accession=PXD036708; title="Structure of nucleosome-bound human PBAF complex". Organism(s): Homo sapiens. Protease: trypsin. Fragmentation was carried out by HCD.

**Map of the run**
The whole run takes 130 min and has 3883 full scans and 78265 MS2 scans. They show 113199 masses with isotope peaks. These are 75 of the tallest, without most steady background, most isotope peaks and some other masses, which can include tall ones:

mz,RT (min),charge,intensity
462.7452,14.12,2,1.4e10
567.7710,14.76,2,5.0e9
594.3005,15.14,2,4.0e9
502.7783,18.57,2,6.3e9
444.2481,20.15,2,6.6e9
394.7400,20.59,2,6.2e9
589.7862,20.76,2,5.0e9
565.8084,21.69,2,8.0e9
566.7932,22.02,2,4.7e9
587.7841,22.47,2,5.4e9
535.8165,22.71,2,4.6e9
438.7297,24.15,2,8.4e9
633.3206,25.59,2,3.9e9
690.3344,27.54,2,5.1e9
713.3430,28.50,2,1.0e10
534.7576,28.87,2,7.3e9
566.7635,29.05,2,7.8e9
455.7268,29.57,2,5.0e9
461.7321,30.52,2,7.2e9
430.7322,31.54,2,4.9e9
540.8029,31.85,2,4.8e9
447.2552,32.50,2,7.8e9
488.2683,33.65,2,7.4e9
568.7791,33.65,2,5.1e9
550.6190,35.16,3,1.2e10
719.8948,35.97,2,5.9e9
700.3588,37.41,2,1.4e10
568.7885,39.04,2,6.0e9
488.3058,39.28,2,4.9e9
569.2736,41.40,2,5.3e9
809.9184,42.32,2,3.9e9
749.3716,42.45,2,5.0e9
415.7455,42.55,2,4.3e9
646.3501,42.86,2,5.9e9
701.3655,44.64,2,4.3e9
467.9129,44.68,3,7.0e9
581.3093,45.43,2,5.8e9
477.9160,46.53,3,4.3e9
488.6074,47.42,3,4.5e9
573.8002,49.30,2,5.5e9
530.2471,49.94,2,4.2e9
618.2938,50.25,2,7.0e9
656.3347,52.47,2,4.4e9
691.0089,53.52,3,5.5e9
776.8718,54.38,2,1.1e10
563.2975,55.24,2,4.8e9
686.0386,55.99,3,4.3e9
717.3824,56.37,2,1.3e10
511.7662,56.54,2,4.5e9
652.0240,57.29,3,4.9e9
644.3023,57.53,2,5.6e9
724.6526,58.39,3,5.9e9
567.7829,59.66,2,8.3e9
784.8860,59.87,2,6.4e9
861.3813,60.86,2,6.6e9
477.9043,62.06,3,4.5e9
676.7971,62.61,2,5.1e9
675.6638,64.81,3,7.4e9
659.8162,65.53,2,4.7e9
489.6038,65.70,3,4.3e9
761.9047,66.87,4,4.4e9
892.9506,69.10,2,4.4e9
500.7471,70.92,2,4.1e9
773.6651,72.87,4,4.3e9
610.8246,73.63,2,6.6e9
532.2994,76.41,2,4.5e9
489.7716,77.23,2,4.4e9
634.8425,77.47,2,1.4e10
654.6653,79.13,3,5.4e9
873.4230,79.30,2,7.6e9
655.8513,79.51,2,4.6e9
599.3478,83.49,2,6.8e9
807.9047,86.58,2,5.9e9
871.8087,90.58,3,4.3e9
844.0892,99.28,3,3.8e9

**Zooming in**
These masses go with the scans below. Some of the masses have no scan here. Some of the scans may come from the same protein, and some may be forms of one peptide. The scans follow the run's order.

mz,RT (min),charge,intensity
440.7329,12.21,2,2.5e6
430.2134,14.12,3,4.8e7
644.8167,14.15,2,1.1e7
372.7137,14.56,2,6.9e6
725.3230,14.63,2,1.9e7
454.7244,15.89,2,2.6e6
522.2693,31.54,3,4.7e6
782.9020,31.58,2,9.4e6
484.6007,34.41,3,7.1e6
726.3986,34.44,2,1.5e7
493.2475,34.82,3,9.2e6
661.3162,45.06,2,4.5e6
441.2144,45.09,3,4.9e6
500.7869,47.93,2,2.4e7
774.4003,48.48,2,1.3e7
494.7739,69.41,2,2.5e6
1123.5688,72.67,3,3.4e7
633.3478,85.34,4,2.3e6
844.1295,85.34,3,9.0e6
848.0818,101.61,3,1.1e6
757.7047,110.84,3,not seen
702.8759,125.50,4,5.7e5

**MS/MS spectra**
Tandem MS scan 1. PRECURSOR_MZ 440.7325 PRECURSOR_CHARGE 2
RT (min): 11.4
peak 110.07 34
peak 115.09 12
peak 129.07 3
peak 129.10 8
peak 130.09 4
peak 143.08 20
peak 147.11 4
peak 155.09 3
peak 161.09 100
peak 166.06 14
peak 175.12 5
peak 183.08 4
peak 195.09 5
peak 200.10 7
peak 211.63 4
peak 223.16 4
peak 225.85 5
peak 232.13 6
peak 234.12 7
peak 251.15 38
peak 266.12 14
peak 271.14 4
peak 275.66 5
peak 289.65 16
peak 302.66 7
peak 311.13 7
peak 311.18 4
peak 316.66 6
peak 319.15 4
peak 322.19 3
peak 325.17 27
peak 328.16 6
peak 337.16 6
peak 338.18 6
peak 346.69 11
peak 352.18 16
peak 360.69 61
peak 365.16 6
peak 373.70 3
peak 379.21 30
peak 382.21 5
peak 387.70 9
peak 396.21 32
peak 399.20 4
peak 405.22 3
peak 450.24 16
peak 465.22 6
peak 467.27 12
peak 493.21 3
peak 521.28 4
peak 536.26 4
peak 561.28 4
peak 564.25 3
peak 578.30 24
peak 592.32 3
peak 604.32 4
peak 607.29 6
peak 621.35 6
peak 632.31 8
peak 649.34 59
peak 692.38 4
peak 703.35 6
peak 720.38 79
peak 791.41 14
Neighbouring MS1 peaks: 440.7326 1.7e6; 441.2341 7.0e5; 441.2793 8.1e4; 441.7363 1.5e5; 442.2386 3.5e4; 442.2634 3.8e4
Interpreted peaks: H immonium = 110.07 | y2-H2O = 143.08 | y2 = 161.09 | int QA = 200.10 | a2 = 223.16 | y3 = 232.13 | b2 = 251.15 | int HQ = 266.12 | int AQA = 271.14 | b5²⁺ = 289.65 | b6-NH3²⁺ = 316.66 | b6²⁺ = 325.17 | int QAQ = 328.16 | int HQA = 337.16 | b7-NH3²⁺ = 352.18 | b7²⁺ = 360.69 | b3 = 379.21 | b8-NH3²⁺ = 387.70 | b8²⁺ = 396.21 | int QAQA = 399.20 | b4 = 450.24 | int HQAQ = 465.22 | b5-NH3 = 561.28 | b5 = 578.30 | a6 = 621.35 | b6-NH3 = 632.31 | b6 = 649.34 | a7 = 692.38 | b7-NH3 = 703.35 | b7 = 720.38 | b8 = 791.41
Interpretation: IHQAQAAAA (0.99)
From: Nuclear factor related to kappa-B-binding protein (NFRKB, Q6P4R8)

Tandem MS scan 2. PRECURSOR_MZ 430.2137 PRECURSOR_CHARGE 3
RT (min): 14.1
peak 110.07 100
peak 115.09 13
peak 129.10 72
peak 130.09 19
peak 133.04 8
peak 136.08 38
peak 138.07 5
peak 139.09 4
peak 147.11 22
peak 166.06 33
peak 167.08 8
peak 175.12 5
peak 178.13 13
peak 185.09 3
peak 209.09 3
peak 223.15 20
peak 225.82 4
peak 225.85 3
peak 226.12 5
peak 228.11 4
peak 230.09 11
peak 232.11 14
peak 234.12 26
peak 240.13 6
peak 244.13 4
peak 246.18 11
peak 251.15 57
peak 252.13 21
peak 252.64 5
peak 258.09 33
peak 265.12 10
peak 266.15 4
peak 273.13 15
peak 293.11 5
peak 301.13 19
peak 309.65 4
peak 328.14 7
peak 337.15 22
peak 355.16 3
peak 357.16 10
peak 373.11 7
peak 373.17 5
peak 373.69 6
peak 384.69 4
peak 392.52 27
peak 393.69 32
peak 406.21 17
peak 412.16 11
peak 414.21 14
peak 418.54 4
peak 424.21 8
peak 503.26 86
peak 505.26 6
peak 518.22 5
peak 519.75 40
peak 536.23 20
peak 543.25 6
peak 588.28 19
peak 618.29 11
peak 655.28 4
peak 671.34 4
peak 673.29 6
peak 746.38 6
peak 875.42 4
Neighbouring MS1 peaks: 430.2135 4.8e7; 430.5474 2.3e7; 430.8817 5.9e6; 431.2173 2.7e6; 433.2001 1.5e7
Interpreted peaks: H immonium = 110.07 | y1-H2O = 129.10 | y1-NH3 = 130.09 | C(cam) immonium = 133.04 | Y immonium = 136.08 | y1 = 147.11 | a2 = 223.15 | int PC(+57.02)-CO = 230.09 | int KD = 244.13 | y2 = 246.18 | b2 = 251.15 | int PC(+57.02) = 258.09 | int YE-CO = 265.12 | int HY-CO = 273.13 | int YE = 293.11 | int HY = 301.13 | y5²⁺ = 309.65 | int EKD-H2O = 355.16 | int PC(+57.02)V = 357.16 | int DPC(+57.02) = 373.11 | int EKD = 373.17 | y6²⁺ = 373.69 | b6-H2O²⁺ = 384.69 | y9³⁺ = 392.52 | b6²⁺ = 393.69 | y3 = 406.21 | b3 = 414.21 | parent-H2O³⁺ = 424.21 | y4 = 503.26 | y8²⁺ = 519.75 | int YEKD = 536.23 | b4 = 543.25 | y9²⁺ = 588.28 | y5 = 618.29 | b5 = 671.34 | y6 = 746.38 | y7 = 875.42
Interpretation: LHYEKDPC(+57.02)VK (0.99)
From: Nuclear factor related to kappa-B-binding protein (NFRKB, Q6P4R8)

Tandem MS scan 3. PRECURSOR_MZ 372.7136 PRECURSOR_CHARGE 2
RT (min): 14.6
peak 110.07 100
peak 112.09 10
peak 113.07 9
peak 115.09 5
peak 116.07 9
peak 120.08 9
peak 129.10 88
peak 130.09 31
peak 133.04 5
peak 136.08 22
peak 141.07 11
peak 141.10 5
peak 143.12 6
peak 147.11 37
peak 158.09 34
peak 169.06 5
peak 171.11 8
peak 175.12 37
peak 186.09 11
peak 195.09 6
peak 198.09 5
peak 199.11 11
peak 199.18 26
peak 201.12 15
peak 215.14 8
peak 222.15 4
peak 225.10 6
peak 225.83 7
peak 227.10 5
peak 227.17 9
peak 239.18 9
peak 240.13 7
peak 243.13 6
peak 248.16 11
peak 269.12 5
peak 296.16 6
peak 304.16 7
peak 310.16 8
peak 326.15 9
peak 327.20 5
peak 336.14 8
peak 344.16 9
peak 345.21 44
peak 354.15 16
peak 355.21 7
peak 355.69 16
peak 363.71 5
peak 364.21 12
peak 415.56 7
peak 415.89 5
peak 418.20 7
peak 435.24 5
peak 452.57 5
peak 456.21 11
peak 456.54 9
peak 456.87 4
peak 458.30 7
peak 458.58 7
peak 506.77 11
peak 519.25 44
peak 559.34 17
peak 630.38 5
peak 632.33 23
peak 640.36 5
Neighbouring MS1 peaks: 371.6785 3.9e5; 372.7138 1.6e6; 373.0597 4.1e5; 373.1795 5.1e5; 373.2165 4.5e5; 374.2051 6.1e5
Interpreted peaks: y1-H2O = 129.10 | y1-NH3 = 130.09 | y1 = 147.11 | a2 = 158.09 | b2-NH3 = 169.06 | b2 = 186.09 | y2 = 248.16 | b3-H2O = 269.12 | y3-H2O = 327.20 | y3 = 345.21 | parent-H2O²⁺ = 363.71 | y5 = 559.34 | y6 = 630.38
Interpretation: NATIPTK (0.99)
From: Heat shock 70 kDa protein 6 (HSPA6, P17066)

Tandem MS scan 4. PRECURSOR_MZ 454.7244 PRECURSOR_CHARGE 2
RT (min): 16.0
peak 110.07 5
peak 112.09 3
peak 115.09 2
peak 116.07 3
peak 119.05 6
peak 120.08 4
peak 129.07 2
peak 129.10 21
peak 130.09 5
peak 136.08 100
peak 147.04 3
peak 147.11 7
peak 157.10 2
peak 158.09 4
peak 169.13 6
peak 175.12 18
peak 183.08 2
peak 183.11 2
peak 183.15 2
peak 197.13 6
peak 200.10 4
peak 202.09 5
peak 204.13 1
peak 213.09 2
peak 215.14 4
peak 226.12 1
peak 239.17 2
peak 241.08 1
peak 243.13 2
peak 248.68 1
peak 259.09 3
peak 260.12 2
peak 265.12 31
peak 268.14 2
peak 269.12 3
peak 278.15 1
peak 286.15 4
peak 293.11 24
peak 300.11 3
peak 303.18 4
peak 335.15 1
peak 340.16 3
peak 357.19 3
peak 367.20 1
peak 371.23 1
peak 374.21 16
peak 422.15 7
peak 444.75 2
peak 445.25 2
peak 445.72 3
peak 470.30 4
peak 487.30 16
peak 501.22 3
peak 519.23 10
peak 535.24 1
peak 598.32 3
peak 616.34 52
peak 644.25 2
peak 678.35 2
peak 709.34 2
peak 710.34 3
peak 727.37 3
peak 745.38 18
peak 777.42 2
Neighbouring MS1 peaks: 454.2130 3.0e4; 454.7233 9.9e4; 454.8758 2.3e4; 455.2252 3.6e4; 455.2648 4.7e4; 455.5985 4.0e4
Interpreted peaks: R-NH3 immonium = 112.09 | Y immonium = 136.08 | y1-NH3 = 158.09 | y1 = 175.12 | int AQ = 200.10 | int EI-CO = 215.14 | int EE-H2O = 241.08 | int EI = 243.13 | int EE = 259.09 | a2 = 265.12 | y2-NH3 = 286.15 | b2 = 293.11 | y2 = 303.18 | y3-NH3 = 357.19 | y3 = 374.21 | b3 = 422.15 | parent-H2O²⁺ = 445.72 | y4 = 487.30 | b4 = 535.24 | y5 = 616.34 | y6-H2O = 727.37 | y6 = 745.38
Interpretation: YEEIAQR (0.99)
From: Keratin, type II cytoskeletal 2 epidermal (KRT2, P35908) (or a close relative), a common contaminant

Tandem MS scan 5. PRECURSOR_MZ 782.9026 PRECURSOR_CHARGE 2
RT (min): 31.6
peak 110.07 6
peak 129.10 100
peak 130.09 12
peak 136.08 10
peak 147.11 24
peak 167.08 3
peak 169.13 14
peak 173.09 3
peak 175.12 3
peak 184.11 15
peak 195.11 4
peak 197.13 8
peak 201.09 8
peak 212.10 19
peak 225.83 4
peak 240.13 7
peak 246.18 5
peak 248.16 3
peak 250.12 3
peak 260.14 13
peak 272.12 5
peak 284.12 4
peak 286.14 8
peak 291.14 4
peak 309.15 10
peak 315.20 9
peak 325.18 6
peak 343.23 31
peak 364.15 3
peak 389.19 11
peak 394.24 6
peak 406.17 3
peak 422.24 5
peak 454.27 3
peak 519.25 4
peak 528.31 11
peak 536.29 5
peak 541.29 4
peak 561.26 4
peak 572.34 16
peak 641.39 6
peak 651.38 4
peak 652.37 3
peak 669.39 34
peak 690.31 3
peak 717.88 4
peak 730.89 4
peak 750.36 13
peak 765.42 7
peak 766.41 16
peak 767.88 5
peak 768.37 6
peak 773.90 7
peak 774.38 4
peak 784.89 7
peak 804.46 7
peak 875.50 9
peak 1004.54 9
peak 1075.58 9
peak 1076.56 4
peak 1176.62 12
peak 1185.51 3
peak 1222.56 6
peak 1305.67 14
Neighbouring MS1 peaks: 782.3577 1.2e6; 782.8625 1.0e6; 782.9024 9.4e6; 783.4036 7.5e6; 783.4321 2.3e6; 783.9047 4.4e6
Interpreted peaks: y1-H2O = 129.10 | y1-NH3 = 130.09 | Y immonium = 136.08 | y1 = 147.11 | y2 = 246.18 | b2 = 260.14 | int AEA = 272.12 | int QPV = 325.18 | y3 = 343.23 | int EAY = 364.15 | b3 = 389.19 | y4-NH3 = 454.27 | b9²⁺ = 519.25 | y5 = 528.31 | b5 = 561.26 | y6 = 641.39 | b6 = 690.31 | parent-H2O²⁺ = 773.90 | parent-NH3²⁺ = 774.38 | y7 = 804.46 | y8 = 875.50 | y9 = 1004.54 | y10 = 1075.58 | y11 = 1176.62 | b11 = 1222.56 | y12 = 1305.67
Interpretation: MKETAEAYLGQPVK (0.99)
From: Heat shock 70 kDa protein 6 (HSPA6, P17066) (or a close relative)

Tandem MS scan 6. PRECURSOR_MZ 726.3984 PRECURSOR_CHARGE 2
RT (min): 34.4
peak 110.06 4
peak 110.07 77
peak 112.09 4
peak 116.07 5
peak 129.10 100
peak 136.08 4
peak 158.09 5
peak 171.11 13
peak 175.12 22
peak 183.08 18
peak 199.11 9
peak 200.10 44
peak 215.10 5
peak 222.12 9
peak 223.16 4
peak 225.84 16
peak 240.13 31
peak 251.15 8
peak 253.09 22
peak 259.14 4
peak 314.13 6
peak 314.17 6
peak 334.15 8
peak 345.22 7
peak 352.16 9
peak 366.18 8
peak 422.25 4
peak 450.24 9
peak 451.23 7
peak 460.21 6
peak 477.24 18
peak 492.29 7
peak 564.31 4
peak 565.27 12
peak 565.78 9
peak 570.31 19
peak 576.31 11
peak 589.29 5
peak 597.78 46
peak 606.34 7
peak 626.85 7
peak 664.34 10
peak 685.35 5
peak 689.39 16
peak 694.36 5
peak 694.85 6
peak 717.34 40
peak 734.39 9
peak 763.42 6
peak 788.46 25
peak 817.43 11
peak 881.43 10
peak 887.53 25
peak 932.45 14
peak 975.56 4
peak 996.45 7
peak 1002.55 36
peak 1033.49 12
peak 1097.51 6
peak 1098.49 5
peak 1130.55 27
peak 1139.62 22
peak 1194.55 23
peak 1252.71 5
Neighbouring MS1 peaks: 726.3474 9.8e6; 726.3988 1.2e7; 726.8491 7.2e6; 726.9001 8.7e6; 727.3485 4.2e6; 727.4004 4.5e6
Interpreted peaks: H immonium = 110.07 | R-NH3 immonium = 112.09 | y1-NH3 = 158.09 | y1 = 175.12 | b2-NH3 = 183.08 | b2 = 200.10 | int DV = 215.10 | int IH-CO = 223.16 | int IH = 251.15 | int HD = 253.09 | y2-NH3 = 259.14 | int DVV = 314.17 | int HDV = 352.16 | int IHD = 366.18 | a4 = 422.25 | b4 = 450.24 | int HDVV = 451.23 | y5-NH3 = 460.21 | y5 = 477.24 | b5 = 565.27 | y11²⁺ = 570.31 | y6 = 576.31 | y12²⁺ = 626.85 | b6 = 664.34 | y7 = 689.39 | b7 = 763.42 | y8 = 788.46 | y9 = 887.53 | b9 = 975.56 | y10 = 1002.55 | y11 = 1139.62 | y12 = 1252.71
Interpretation: AQIHDVVLVGGSTR (0.99)
From: Heat shock 70 kDa protein 6 (HSPA6, P17066)
Probable co-eluting peptide: EKPTDM(+15.99)QNFGLR [z=2] - y3 = 345.22 | y4 = 492.29 | y5 = 606.34 | y6 = 734.39 | y7 = 881.43 | y8 = 996.45 | y9 = 1097.51 | y10 = 1194.55

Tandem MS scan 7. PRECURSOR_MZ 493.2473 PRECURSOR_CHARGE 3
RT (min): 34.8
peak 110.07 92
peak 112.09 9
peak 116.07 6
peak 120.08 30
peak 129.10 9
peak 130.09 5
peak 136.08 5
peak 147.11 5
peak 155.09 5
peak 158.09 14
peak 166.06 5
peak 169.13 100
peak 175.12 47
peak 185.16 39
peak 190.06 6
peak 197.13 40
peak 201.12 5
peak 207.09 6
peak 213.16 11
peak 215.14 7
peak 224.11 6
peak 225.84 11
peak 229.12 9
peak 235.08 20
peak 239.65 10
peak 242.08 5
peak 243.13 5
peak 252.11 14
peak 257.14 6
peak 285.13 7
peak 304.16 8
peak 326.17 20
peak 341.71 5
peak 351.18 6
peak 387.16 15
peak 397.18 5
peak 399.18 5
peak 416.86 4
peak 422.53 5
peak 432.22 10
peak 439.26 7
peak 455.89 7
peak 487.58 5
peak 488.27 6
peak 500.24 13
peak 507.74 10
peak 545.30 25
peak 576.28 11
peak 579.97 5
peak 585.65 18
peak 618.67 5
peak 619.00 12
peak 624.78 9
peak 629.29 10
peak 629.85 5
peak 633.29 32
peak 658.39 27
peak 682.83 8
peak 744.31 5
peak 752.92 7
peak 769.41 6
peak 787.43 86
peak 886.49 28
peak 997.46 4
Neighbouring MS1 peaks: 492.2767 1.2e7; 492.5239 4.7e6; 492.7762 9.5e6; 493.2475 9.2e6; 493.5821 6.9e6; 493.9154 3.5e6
Interpreted peaks: H immonium = 110.07 | R-NH3 immonium = 112.09 | F immonium = 120.08 | y1-NH3 = 158.09 | y1 = 175.12 | a2 = 185.16 | b2 = 213.16 | y3²⁺ = 239.65 | y4²⁺ = 304.16 | int VNH = 351.18 | int NHF = 399.18 | y9³⁺ = 422.53 | parent-NH3³⁺ = 487.58 | y7²⁺ = 507.74 | y8²⁺ = 576.28 | y9-NH3²⁺ = 624.78 | y9²⁺ = 633.29 | y10²⁺ = 682.83 | y7-NH3 = 997.46
Interpretation: LVNHFMEEFRR (0.99)
From: Heat shock 70 kDa protein 6 (HSPA6, P17066) (or a close relative)

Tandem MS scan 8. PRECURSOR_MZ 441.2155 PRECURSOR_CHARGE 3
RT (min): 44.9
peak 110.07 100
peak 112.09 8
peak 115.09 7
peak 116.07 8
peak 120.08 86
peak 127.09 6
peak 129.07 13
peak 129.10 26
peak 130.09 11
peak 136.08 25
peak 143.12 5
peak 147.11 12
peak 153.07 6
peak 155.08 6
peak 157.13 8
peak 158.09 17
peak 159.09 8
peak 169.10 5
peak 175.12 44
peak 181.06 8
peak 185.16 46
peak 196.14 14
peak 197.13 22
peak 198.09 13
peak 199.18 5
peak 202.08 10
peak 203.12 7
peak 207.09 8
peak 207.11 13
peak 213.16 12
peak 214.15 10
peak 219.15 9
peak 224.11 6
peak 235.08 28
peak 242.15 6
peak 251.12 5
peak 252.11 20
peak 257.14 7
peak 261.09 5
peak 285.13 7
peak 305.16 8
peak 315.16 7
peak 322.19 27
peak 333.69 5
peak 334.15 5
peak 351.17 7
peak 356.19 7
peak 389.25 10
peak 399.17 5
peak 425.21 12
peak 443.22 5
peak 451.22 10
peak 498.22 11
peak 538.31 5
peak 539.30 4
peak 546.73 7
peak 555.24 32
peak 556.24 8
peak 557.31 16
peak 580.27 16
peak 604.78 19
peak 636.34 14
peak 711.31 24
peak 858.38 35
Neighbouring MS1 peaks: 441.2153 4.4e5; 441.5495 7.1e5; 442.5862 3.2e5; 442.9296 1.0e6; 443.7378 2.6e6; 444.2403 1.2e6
Compared with scan 7, the neutral mass is about 156.10 Da lighter. Shared peaks include scan 7's b2 and y1. Moved by the same mass, divided by the ion's charge: scan 7's y8²⁺ to 498.22 (y7²⁺ here), y9²⁺ to 555.24 (y8²⁺ here), y10²⁺ to 604.78 (y9²⁺ here).
Interpreted peaks: H immonium = 110.07 | R-NH3 immonium = 112.09 | F immonium = 120.08 | y1-NH3 = 158.09 | y1 = 175.12 | a2 = 185.16 | b2 = 213.16 | int NH-CO = 224.11 | int NH = 252.11 | int HF-CO = 257.14 | int ME = 261.09 | int HF = 285.13 | y2-NH3 = 305.16 | y2 = 322.19 | int VNH = 351.17 | int NHF = 399.17 | y3 = 451.22 | y7²⁺ = 498.22 | y8-NH3²⁺ = 546.73 | y8²⁺ = 555.24 | y4 = 580.27 | y9²⁺ = 604.78 | y5 = 711.31 | y6 = 858.38
Interpretation: LVNHFMEEFR (0.99)
From: Heat shock 70 kDa protein 6 (HSPA6, P17066) (or a close relative)

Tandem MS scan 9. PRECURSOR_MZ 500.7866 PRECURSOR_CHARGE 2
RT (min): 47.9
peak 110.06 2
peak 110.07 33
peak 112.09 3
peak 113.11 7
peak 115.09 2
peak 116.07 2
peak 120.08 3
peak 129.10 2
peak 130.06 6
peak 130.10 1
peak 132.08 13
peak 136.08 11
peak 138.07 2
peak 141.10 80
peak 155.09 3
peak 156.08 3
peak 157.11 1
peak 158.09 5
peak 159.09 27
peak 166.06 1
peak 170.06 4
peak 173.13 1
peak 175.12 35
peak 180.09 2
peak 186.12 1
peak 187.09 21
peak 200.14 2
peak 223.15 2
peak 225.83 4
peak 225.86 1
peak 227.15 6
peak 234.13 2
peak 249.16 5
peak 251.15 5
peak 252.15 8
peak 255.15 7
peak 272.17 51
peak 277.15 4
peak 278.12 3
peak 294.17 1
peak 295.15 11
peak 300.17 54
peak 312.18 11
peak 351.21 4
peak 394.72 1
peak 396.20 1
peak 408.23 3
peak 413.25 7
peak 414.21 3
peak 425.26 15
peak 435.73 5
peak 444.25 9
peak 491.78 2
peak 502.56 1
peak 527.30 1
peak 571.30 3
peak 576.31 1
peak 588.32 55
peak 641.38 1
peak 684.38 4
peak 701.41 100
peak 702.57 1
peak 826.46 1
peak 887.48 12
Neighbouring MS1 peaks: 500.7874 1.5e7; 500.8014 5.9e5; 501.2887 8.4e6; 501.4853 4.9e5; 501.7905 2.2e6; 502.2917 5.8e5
Interpreted peaks: H immonium = 110.07 | R-NH3 immonium = 112.09 | Y immonium = 136.08 | y1-H2O = 157.11 | y1-NH3 = 158.09 | W immonium = 159.09 | y1 = 175.12 | int LH-CO = 223.15 | int IY-CO = 249.16 | int LH = 251.15 | a2 = 272.17 | int IY = 277.15 | y2-H2O = 294.17 | y2-NH3 = 295.15 | b2 = 300.17 | y2 = 312.18 | y5²⁺ = 351.21 | y3-NH3 = 408.23 | b3 = 413.25 | int YLH = 414.21 | y3 = 425.26 | y6-NH3²⁺ = 435.73 | y6²⁺ = 444.25 | int IYLH = 527.30 | y4-NH3 = 571.30 | b4 = 576.31 | y4 = 588.32 | y5-NH3 = 684.38 | y5 = 701.41 | b6 = 826.46 | y6 = 887.48
Interpretation: LWIYLHR (0.99)
From: Nuclear factor related to kappa-B-binding protein (NFRKB, Q6P4R8)

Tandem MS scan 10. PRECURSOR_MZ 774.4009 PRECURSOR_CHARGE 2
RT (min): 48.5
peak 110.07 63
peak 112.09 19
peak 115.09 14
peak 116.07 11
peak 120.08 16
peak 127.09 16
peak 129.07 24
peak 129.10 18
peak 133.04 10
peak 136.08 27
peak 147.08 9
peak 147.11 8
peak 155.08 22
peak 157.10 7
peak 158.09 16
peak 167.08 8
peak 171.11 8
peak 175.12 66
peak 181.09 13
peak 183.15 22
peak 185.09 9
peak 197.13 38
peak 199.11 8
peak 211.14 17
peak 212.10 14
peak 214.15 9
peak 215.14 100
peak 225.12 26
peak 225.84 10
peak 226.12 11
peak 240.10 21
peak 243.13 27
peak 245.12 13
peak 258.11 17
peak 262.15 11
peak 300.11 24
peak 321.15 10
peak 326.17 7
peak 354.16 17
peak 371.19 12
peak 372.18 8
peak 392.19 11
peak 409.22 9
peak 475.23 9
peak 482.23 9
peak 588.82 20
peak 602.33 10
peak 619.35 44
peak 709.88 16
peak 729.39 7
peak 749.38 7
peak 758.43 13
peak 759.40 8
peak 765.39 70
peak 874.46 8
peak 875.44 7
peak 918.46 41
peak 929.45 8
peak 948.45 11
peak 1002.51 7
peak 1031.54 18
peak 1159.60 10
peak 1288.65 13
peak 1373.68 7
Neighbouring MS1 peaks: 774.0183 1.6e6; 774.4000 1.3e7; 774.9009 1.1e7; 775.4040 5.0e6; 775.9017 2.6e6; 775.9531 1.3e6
Interpreted peaks: R-NH3 immonium = 112.09 | F immonium = 120.08 | C(cam) immonium = 133.04 | y1-NH3 = 158.09 | y1 = 175.12 | int PI-CO = 183.15 | int PI = 211.14 | a2 = 215.14 | b2-H2O = 225.12 | b2 = 243.13 | y2-NH3 = 245.12 | y2 = 262.15 | b3-H2O = 354.16 | int LEQ = 371.19 | b3 = 372.18 | y3-NH3 = 392.19 | y3 = 409.22 | b4-H2O = 482.23 | y9²⁺ = 588.82 | y5-NH3 = 602.33 | y5 = 619.35 | y11²⁺ = 709.88 | y6-NH3 = 758.43 | parent-H2O²⁺ = 765.39 | y7-NH3 = 918.46 | b7 = 929.45 | y8-NH3 = 1031.54 | y9-NH3 = 1159.60 | y10-NH3 = 1288.65 | b11 = 1373.68
Interpretation: ELEQIC(+57.02)RPIFSR (0.99)
From: Heat shock 70 kDa protein 6 (HSPA6, P17066)

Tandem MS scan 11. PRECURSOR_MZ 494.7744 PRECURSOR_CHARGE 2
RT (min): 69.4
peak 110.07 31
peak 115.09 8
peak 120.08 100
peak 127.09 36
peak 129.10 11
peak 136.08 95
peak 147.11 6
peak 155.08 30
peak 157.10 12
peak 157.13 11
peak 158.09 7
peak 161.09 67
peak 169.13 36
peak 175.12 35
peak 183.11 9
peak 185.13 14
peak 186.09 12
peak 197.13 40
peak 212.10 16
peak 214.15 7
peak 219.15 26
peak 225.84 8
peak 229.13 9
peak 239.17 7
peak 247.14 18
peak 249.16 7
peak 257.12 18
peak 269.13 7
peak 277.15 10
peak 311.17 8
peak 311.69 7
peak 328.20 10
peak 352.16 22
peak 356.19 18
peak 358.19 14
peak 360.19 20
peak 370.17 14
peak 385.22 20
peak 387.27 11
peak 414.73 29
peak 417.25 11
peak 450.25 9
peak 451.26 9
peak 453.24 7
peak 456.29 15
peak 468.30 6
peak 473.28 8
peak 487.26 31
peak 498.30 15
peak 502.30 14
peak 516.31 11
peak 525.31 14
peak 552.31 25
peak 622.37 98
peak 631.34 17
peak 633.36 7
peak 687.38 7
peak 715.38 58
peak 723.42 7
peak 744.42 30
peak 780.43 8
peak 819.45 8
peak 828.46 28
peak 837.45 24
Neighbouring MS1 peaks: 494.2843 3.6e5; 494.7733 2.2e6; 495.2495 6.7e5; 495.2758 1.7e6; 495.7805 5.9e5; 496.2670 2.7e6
Interpreted peaks: y1-NH3 = 158.09 | y1 = 175.12 | y3 = 387.27 | y4-H2O = 498.30 | y4 = 516.31 | y5 = 631.34 | y6 = 744.42
Interpretation: LMIDEIVR (0.85) or DLKDEIVR picked at isotope +1 (0.05)
Different peptides fit this precursor.
From: Meiosis-specific nuclear structural protein 1 (MNS1, Q8NEH6)

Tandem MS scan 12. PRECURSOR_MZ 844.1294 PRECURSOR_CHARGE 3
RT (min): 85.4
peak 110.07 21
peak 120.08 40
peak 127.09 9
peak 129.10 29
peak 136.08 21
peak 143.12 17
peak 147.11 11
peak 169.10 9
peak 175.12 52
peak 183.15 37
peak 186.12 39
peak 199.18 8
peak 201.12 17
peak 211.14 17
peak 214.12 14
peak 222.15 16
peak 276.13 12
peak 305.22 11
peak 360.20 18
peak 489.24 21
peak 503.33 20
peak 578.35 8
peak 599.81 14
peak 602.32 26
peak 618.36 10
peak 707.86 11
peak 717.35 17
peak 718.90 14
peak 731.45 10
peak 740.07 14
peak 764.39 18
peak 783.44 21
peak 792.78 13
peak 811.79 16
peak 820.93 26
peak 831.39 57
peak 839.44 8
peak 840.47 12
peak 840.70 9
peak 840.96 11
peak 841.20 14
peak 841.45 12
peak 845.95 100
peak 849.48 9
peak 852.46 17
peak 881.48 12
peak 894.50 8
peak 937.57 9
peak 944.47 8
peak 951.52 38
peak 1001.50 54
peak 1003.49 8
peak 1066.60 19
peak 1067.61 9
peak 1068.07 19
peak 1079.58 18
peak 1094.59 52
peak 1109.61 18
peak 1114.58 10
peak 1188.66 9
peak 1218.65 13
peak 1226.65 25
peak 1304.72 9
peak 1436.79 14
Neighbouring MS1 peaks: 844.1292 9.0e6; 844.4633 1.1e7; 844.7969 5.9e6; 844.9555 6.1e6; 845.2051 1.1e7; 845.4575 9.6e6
Interpreted peaks: F immonium = 120.08 | Y immonium = 136.08 | y1 = 175.12 | a2 = 186.12 | b2 = 214.12 | y4 = 503.33 | y5 = 618.36 | y12²⁺ = 718.90 | b8 = 852.46 | y7 = 894.50 | y8 = 951.52 | a10 = 1066.60 | y9 = 1079.58 | b10 = 1094.59 | b20²⁺ = 1114.58 | y10 = 1226.65 | b12 = 1304.72 | y12 = 1436.79
Interpretation: NVGTRPINLEPIFQGYIDSLKR (0.99)
From: Keratin, type II cytoskeletal 2 epidermal (KRT2, P35908) (or a close relative), a common contaminant

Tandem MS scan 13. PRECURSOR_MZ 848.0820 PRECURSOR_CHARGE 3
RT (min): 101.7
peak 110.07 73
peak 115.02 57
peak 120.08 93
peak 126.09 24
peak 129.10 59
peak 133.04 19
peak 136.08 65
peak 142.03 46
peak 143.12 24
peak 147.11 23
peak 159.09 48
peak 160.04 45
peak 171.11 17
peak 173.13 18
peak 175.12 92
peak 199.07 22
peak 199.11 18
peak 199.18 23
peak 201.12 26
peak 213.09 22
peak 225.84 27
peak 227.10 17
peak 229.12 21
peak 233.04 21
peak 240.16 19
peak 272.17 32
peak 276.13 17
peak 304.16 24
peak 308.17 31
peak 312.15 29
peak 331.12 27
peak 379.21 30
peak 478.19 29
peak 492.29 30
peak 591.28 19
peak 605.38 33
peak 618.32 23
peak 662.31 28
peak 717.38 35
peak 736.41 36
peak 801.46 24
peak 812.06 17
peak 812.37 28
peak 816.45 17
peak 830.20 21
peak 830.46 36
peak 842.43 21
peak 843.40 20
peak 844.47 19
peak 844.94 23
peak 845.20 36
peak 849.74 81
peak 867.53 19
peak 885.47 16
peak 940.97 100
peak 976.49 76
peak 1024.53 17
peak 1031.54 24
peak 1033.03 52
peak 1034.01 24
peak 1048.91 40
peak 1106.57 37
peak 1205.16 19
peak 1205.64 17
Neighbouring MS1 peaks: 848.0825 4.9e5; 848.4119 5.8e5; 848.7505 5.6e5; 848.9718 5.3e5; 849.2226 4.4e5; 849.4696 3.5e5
Interpreted peaks: F immonium = 120.08 | y1 = 175.12 | b3 = 331.12 | b4 = 478.19 | b5 = 591.28 | y6 = 618.32 | b6 = 662.31 | y7 = 717.38 | y8 = 816.45 | y18²⁺ = 940.97 | y19²⁺ = 976.49 | y20-NH3²⁺ = 1024.53 | y10 = 1031.54 | y20²⁺ = 1033.03 | y21²⁺ = 1106.57
Interpretation: DSQFLAPDVTSTQVNTVVSGALDR with a sodium ion in place of a proton (+21.982 Da) (unlocalised) (0.40)
From: Nuclear factor related to kappa-B-binding protein (NFRKB, Q6P4R8), if the peptide is right

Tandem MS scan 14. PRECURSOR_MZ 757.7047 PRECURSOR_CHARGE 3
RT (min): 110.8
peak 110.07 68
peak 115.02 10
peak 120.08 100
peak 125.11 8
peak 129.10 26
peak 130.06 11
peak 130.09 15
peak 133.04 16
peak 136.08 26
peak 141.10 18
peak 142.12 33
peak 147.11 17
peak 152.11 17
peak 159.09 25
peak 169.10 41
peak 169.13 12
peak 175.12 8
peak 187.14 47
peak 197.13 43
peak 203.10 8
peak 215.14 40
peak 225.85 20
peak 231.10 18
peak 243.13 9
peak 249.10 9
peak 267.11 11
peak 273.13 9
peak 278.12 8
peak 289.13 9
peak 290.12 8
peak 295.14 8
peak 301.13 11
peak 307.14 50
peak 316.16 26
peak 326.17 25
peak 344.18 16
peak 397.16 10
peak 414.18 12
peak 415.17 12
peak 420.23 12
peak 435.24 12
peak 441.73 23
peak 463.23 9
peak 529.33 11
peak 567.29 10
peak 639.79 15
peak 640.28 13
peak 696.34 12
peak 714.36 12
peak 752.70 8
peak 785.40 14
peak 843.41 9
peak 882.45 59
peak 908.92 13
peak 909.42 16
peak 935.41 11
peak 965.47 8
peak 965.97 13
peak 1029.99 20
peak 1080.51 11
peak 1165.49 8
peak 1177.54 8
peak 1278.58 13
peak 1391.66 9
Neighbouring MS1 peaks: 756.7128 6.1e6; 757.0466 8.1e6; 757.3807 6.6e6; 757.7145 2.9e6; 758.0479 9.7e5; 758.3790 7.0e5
Interpreted peaks: no assignments
Interpretation: unidentified

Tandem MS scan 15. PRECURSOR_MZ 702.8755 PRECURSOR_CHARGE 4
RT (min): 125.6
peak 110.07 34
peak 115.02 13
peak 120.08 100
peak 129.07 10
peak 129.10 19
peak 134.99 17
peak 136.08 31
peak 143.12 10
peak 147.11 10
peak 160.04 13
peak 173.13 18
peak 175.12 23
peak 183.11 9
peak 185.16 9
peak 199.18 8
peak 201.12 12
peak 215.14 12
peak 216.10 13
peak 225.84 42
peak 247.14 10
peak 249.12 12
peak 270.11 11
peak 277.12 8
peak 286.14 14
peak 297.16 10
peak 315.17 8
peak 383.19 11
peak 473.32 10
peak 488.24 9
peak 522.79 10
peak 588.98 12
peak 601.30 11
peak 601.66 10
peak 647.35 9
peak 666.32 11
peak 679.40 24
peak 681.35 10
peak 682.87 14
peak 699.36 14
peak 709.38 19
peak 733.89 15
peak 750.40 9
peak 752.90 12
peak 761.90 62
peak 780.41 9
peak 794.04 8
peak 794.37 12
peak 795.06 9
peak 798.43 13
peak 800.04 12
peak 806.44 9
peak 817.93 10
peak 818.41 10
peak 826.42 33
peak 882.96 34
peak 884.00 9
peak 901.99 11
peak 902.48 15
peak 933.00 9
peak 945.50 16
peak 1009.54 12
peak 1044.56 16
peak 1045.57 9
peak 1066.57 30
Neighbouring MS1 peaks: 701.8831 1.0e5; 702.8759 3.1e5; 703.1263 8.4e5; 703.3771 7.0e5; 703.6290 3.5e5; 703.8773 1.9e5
Interpreted peaks: F immonium = 120.08 | b2 = 129.07 | y1-H2O = 129.10 | Y immonium = 136.08 | y1 = 147.11 | b3 = 216.10 | int VF = 247.14 | int FE-CO = 249.12 | int FE = 277.12 | int VAD = 286.14 | b4-H2O = 297.16 | b4 = 315.17 | y4 = 473.32 | y16³⁺ = 588.98 | y11²⁺ = 647.35 | b8-H2O = 681.35 | y12²⁺ = 682.87 | b8 = 699.36 | y14-H2O²⁺ = 752.90 | y14²⁺ = 761.90 | b9-H2O = 780.41 | b9 = 798.43 | y15-NH3²⁺ = 817.93 | y15²⁺ = 826.42 | y16²⁺ = 882.96 | b10 = 945.50 | y8 = 1009.54 | b11 = 1044.56 | y9 = 1066.57
Interpretation: AGSVVADVVFVIEGTANLGPYFEGLRK (0.99)
From: Mediator of RNA polymerase II transcription subunit 25 (MED25, Q71SY5)

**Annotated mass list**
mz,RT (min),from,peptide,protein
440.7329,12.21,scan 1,IHQAQAAAA,NFRKB
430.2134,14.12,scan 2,LHYEKDPC(+57.02)VK,NFRKB
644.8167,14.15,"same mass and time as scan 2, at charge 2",LHYEKDPC(+57.02)VK,NFRKB
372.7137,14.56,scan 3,NATIPTK,HSPA6
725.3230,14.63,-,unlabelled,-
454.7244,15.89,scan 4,YEEIAQR,"KRT2 (or a close relative), a contaminant"
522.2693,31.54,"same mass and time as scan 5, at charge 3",MKETAEAYLGQPVK,HSPA6 (or a close relative)
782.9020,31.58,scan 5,MKETAEAYLGQPVK,HSPA6 (or a close relative)
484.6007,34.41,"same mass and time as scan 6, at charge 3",AQIHDVVLVGGSTR,HSPA6
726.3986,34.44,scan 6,AQIHDVVLVGGSTR,HSPA6
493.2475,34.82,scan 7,LVNHFMEEFRR,HSPA6 (or a close relative)
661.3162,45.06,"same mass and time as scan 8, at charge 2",LVNHFMEEFR,HSPA6 (or a close relative)
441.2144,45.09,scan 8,LVNHFMEEFR,HSPA6 (or a close relative)
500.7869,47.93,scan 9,LWIYLHR,NFRKB
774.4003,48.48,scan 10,ELEQIC(+57.02)RPIFSR,HSPA6
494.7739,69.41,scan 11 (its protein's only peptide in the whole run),LMIDEIVR,MNS1 (rests on one peptide)
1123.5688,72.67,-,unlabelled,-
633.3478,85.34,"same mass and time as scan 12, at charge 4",NVGTRPINLEPIFQGYIDSLKR,"KRT2 (or a close relative), a contaminant"
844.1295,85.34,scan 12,NVGTRPINLEPIFQGYIDSLKR,"KRT2 (or a close relative), a contaminant"
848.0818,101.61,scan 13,DSQFLAPDVTSTQVNTVVSGALDR with a sodium ion in place of a proton (+21.982 Da) (unlocalised) (only a guess),"NFRKB, if the peptide is right"
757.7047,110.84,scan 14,unlabelled,-
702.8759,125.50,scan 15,AGSVVADVVFVIEGTANLGPYFEGLRK,MED25

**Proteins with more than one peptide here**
- Scans 1, 2 and 9: 3 peptides of Nuclear factor related to kappa-B-binding protein (NFRKB, Q6P4R8). These scans cover residues 630-639, 646-652 and 662-670 of its 1299 residues. Scan 13 may belong here too.
- Scans 3, 5, 6, 7, 8 and 10: 6 peptides of Heat shock 70 kDa protein 6 (HSPA6, P17066). These scans cover residues 129-142, 239-249, 331-344, 419-425 and 600-611 of its 643 residues. 3 of the peptides could also come from a close relative.
- Scans 4 and 12: 2 peptides of Keratin, type II cytoskeletal 2 epidermal (KRT2, P35908), a common contaminant. These scans cover residues 217-238 and 356-362 of its 639 residues. 1 of the peptides could also come from a close relative.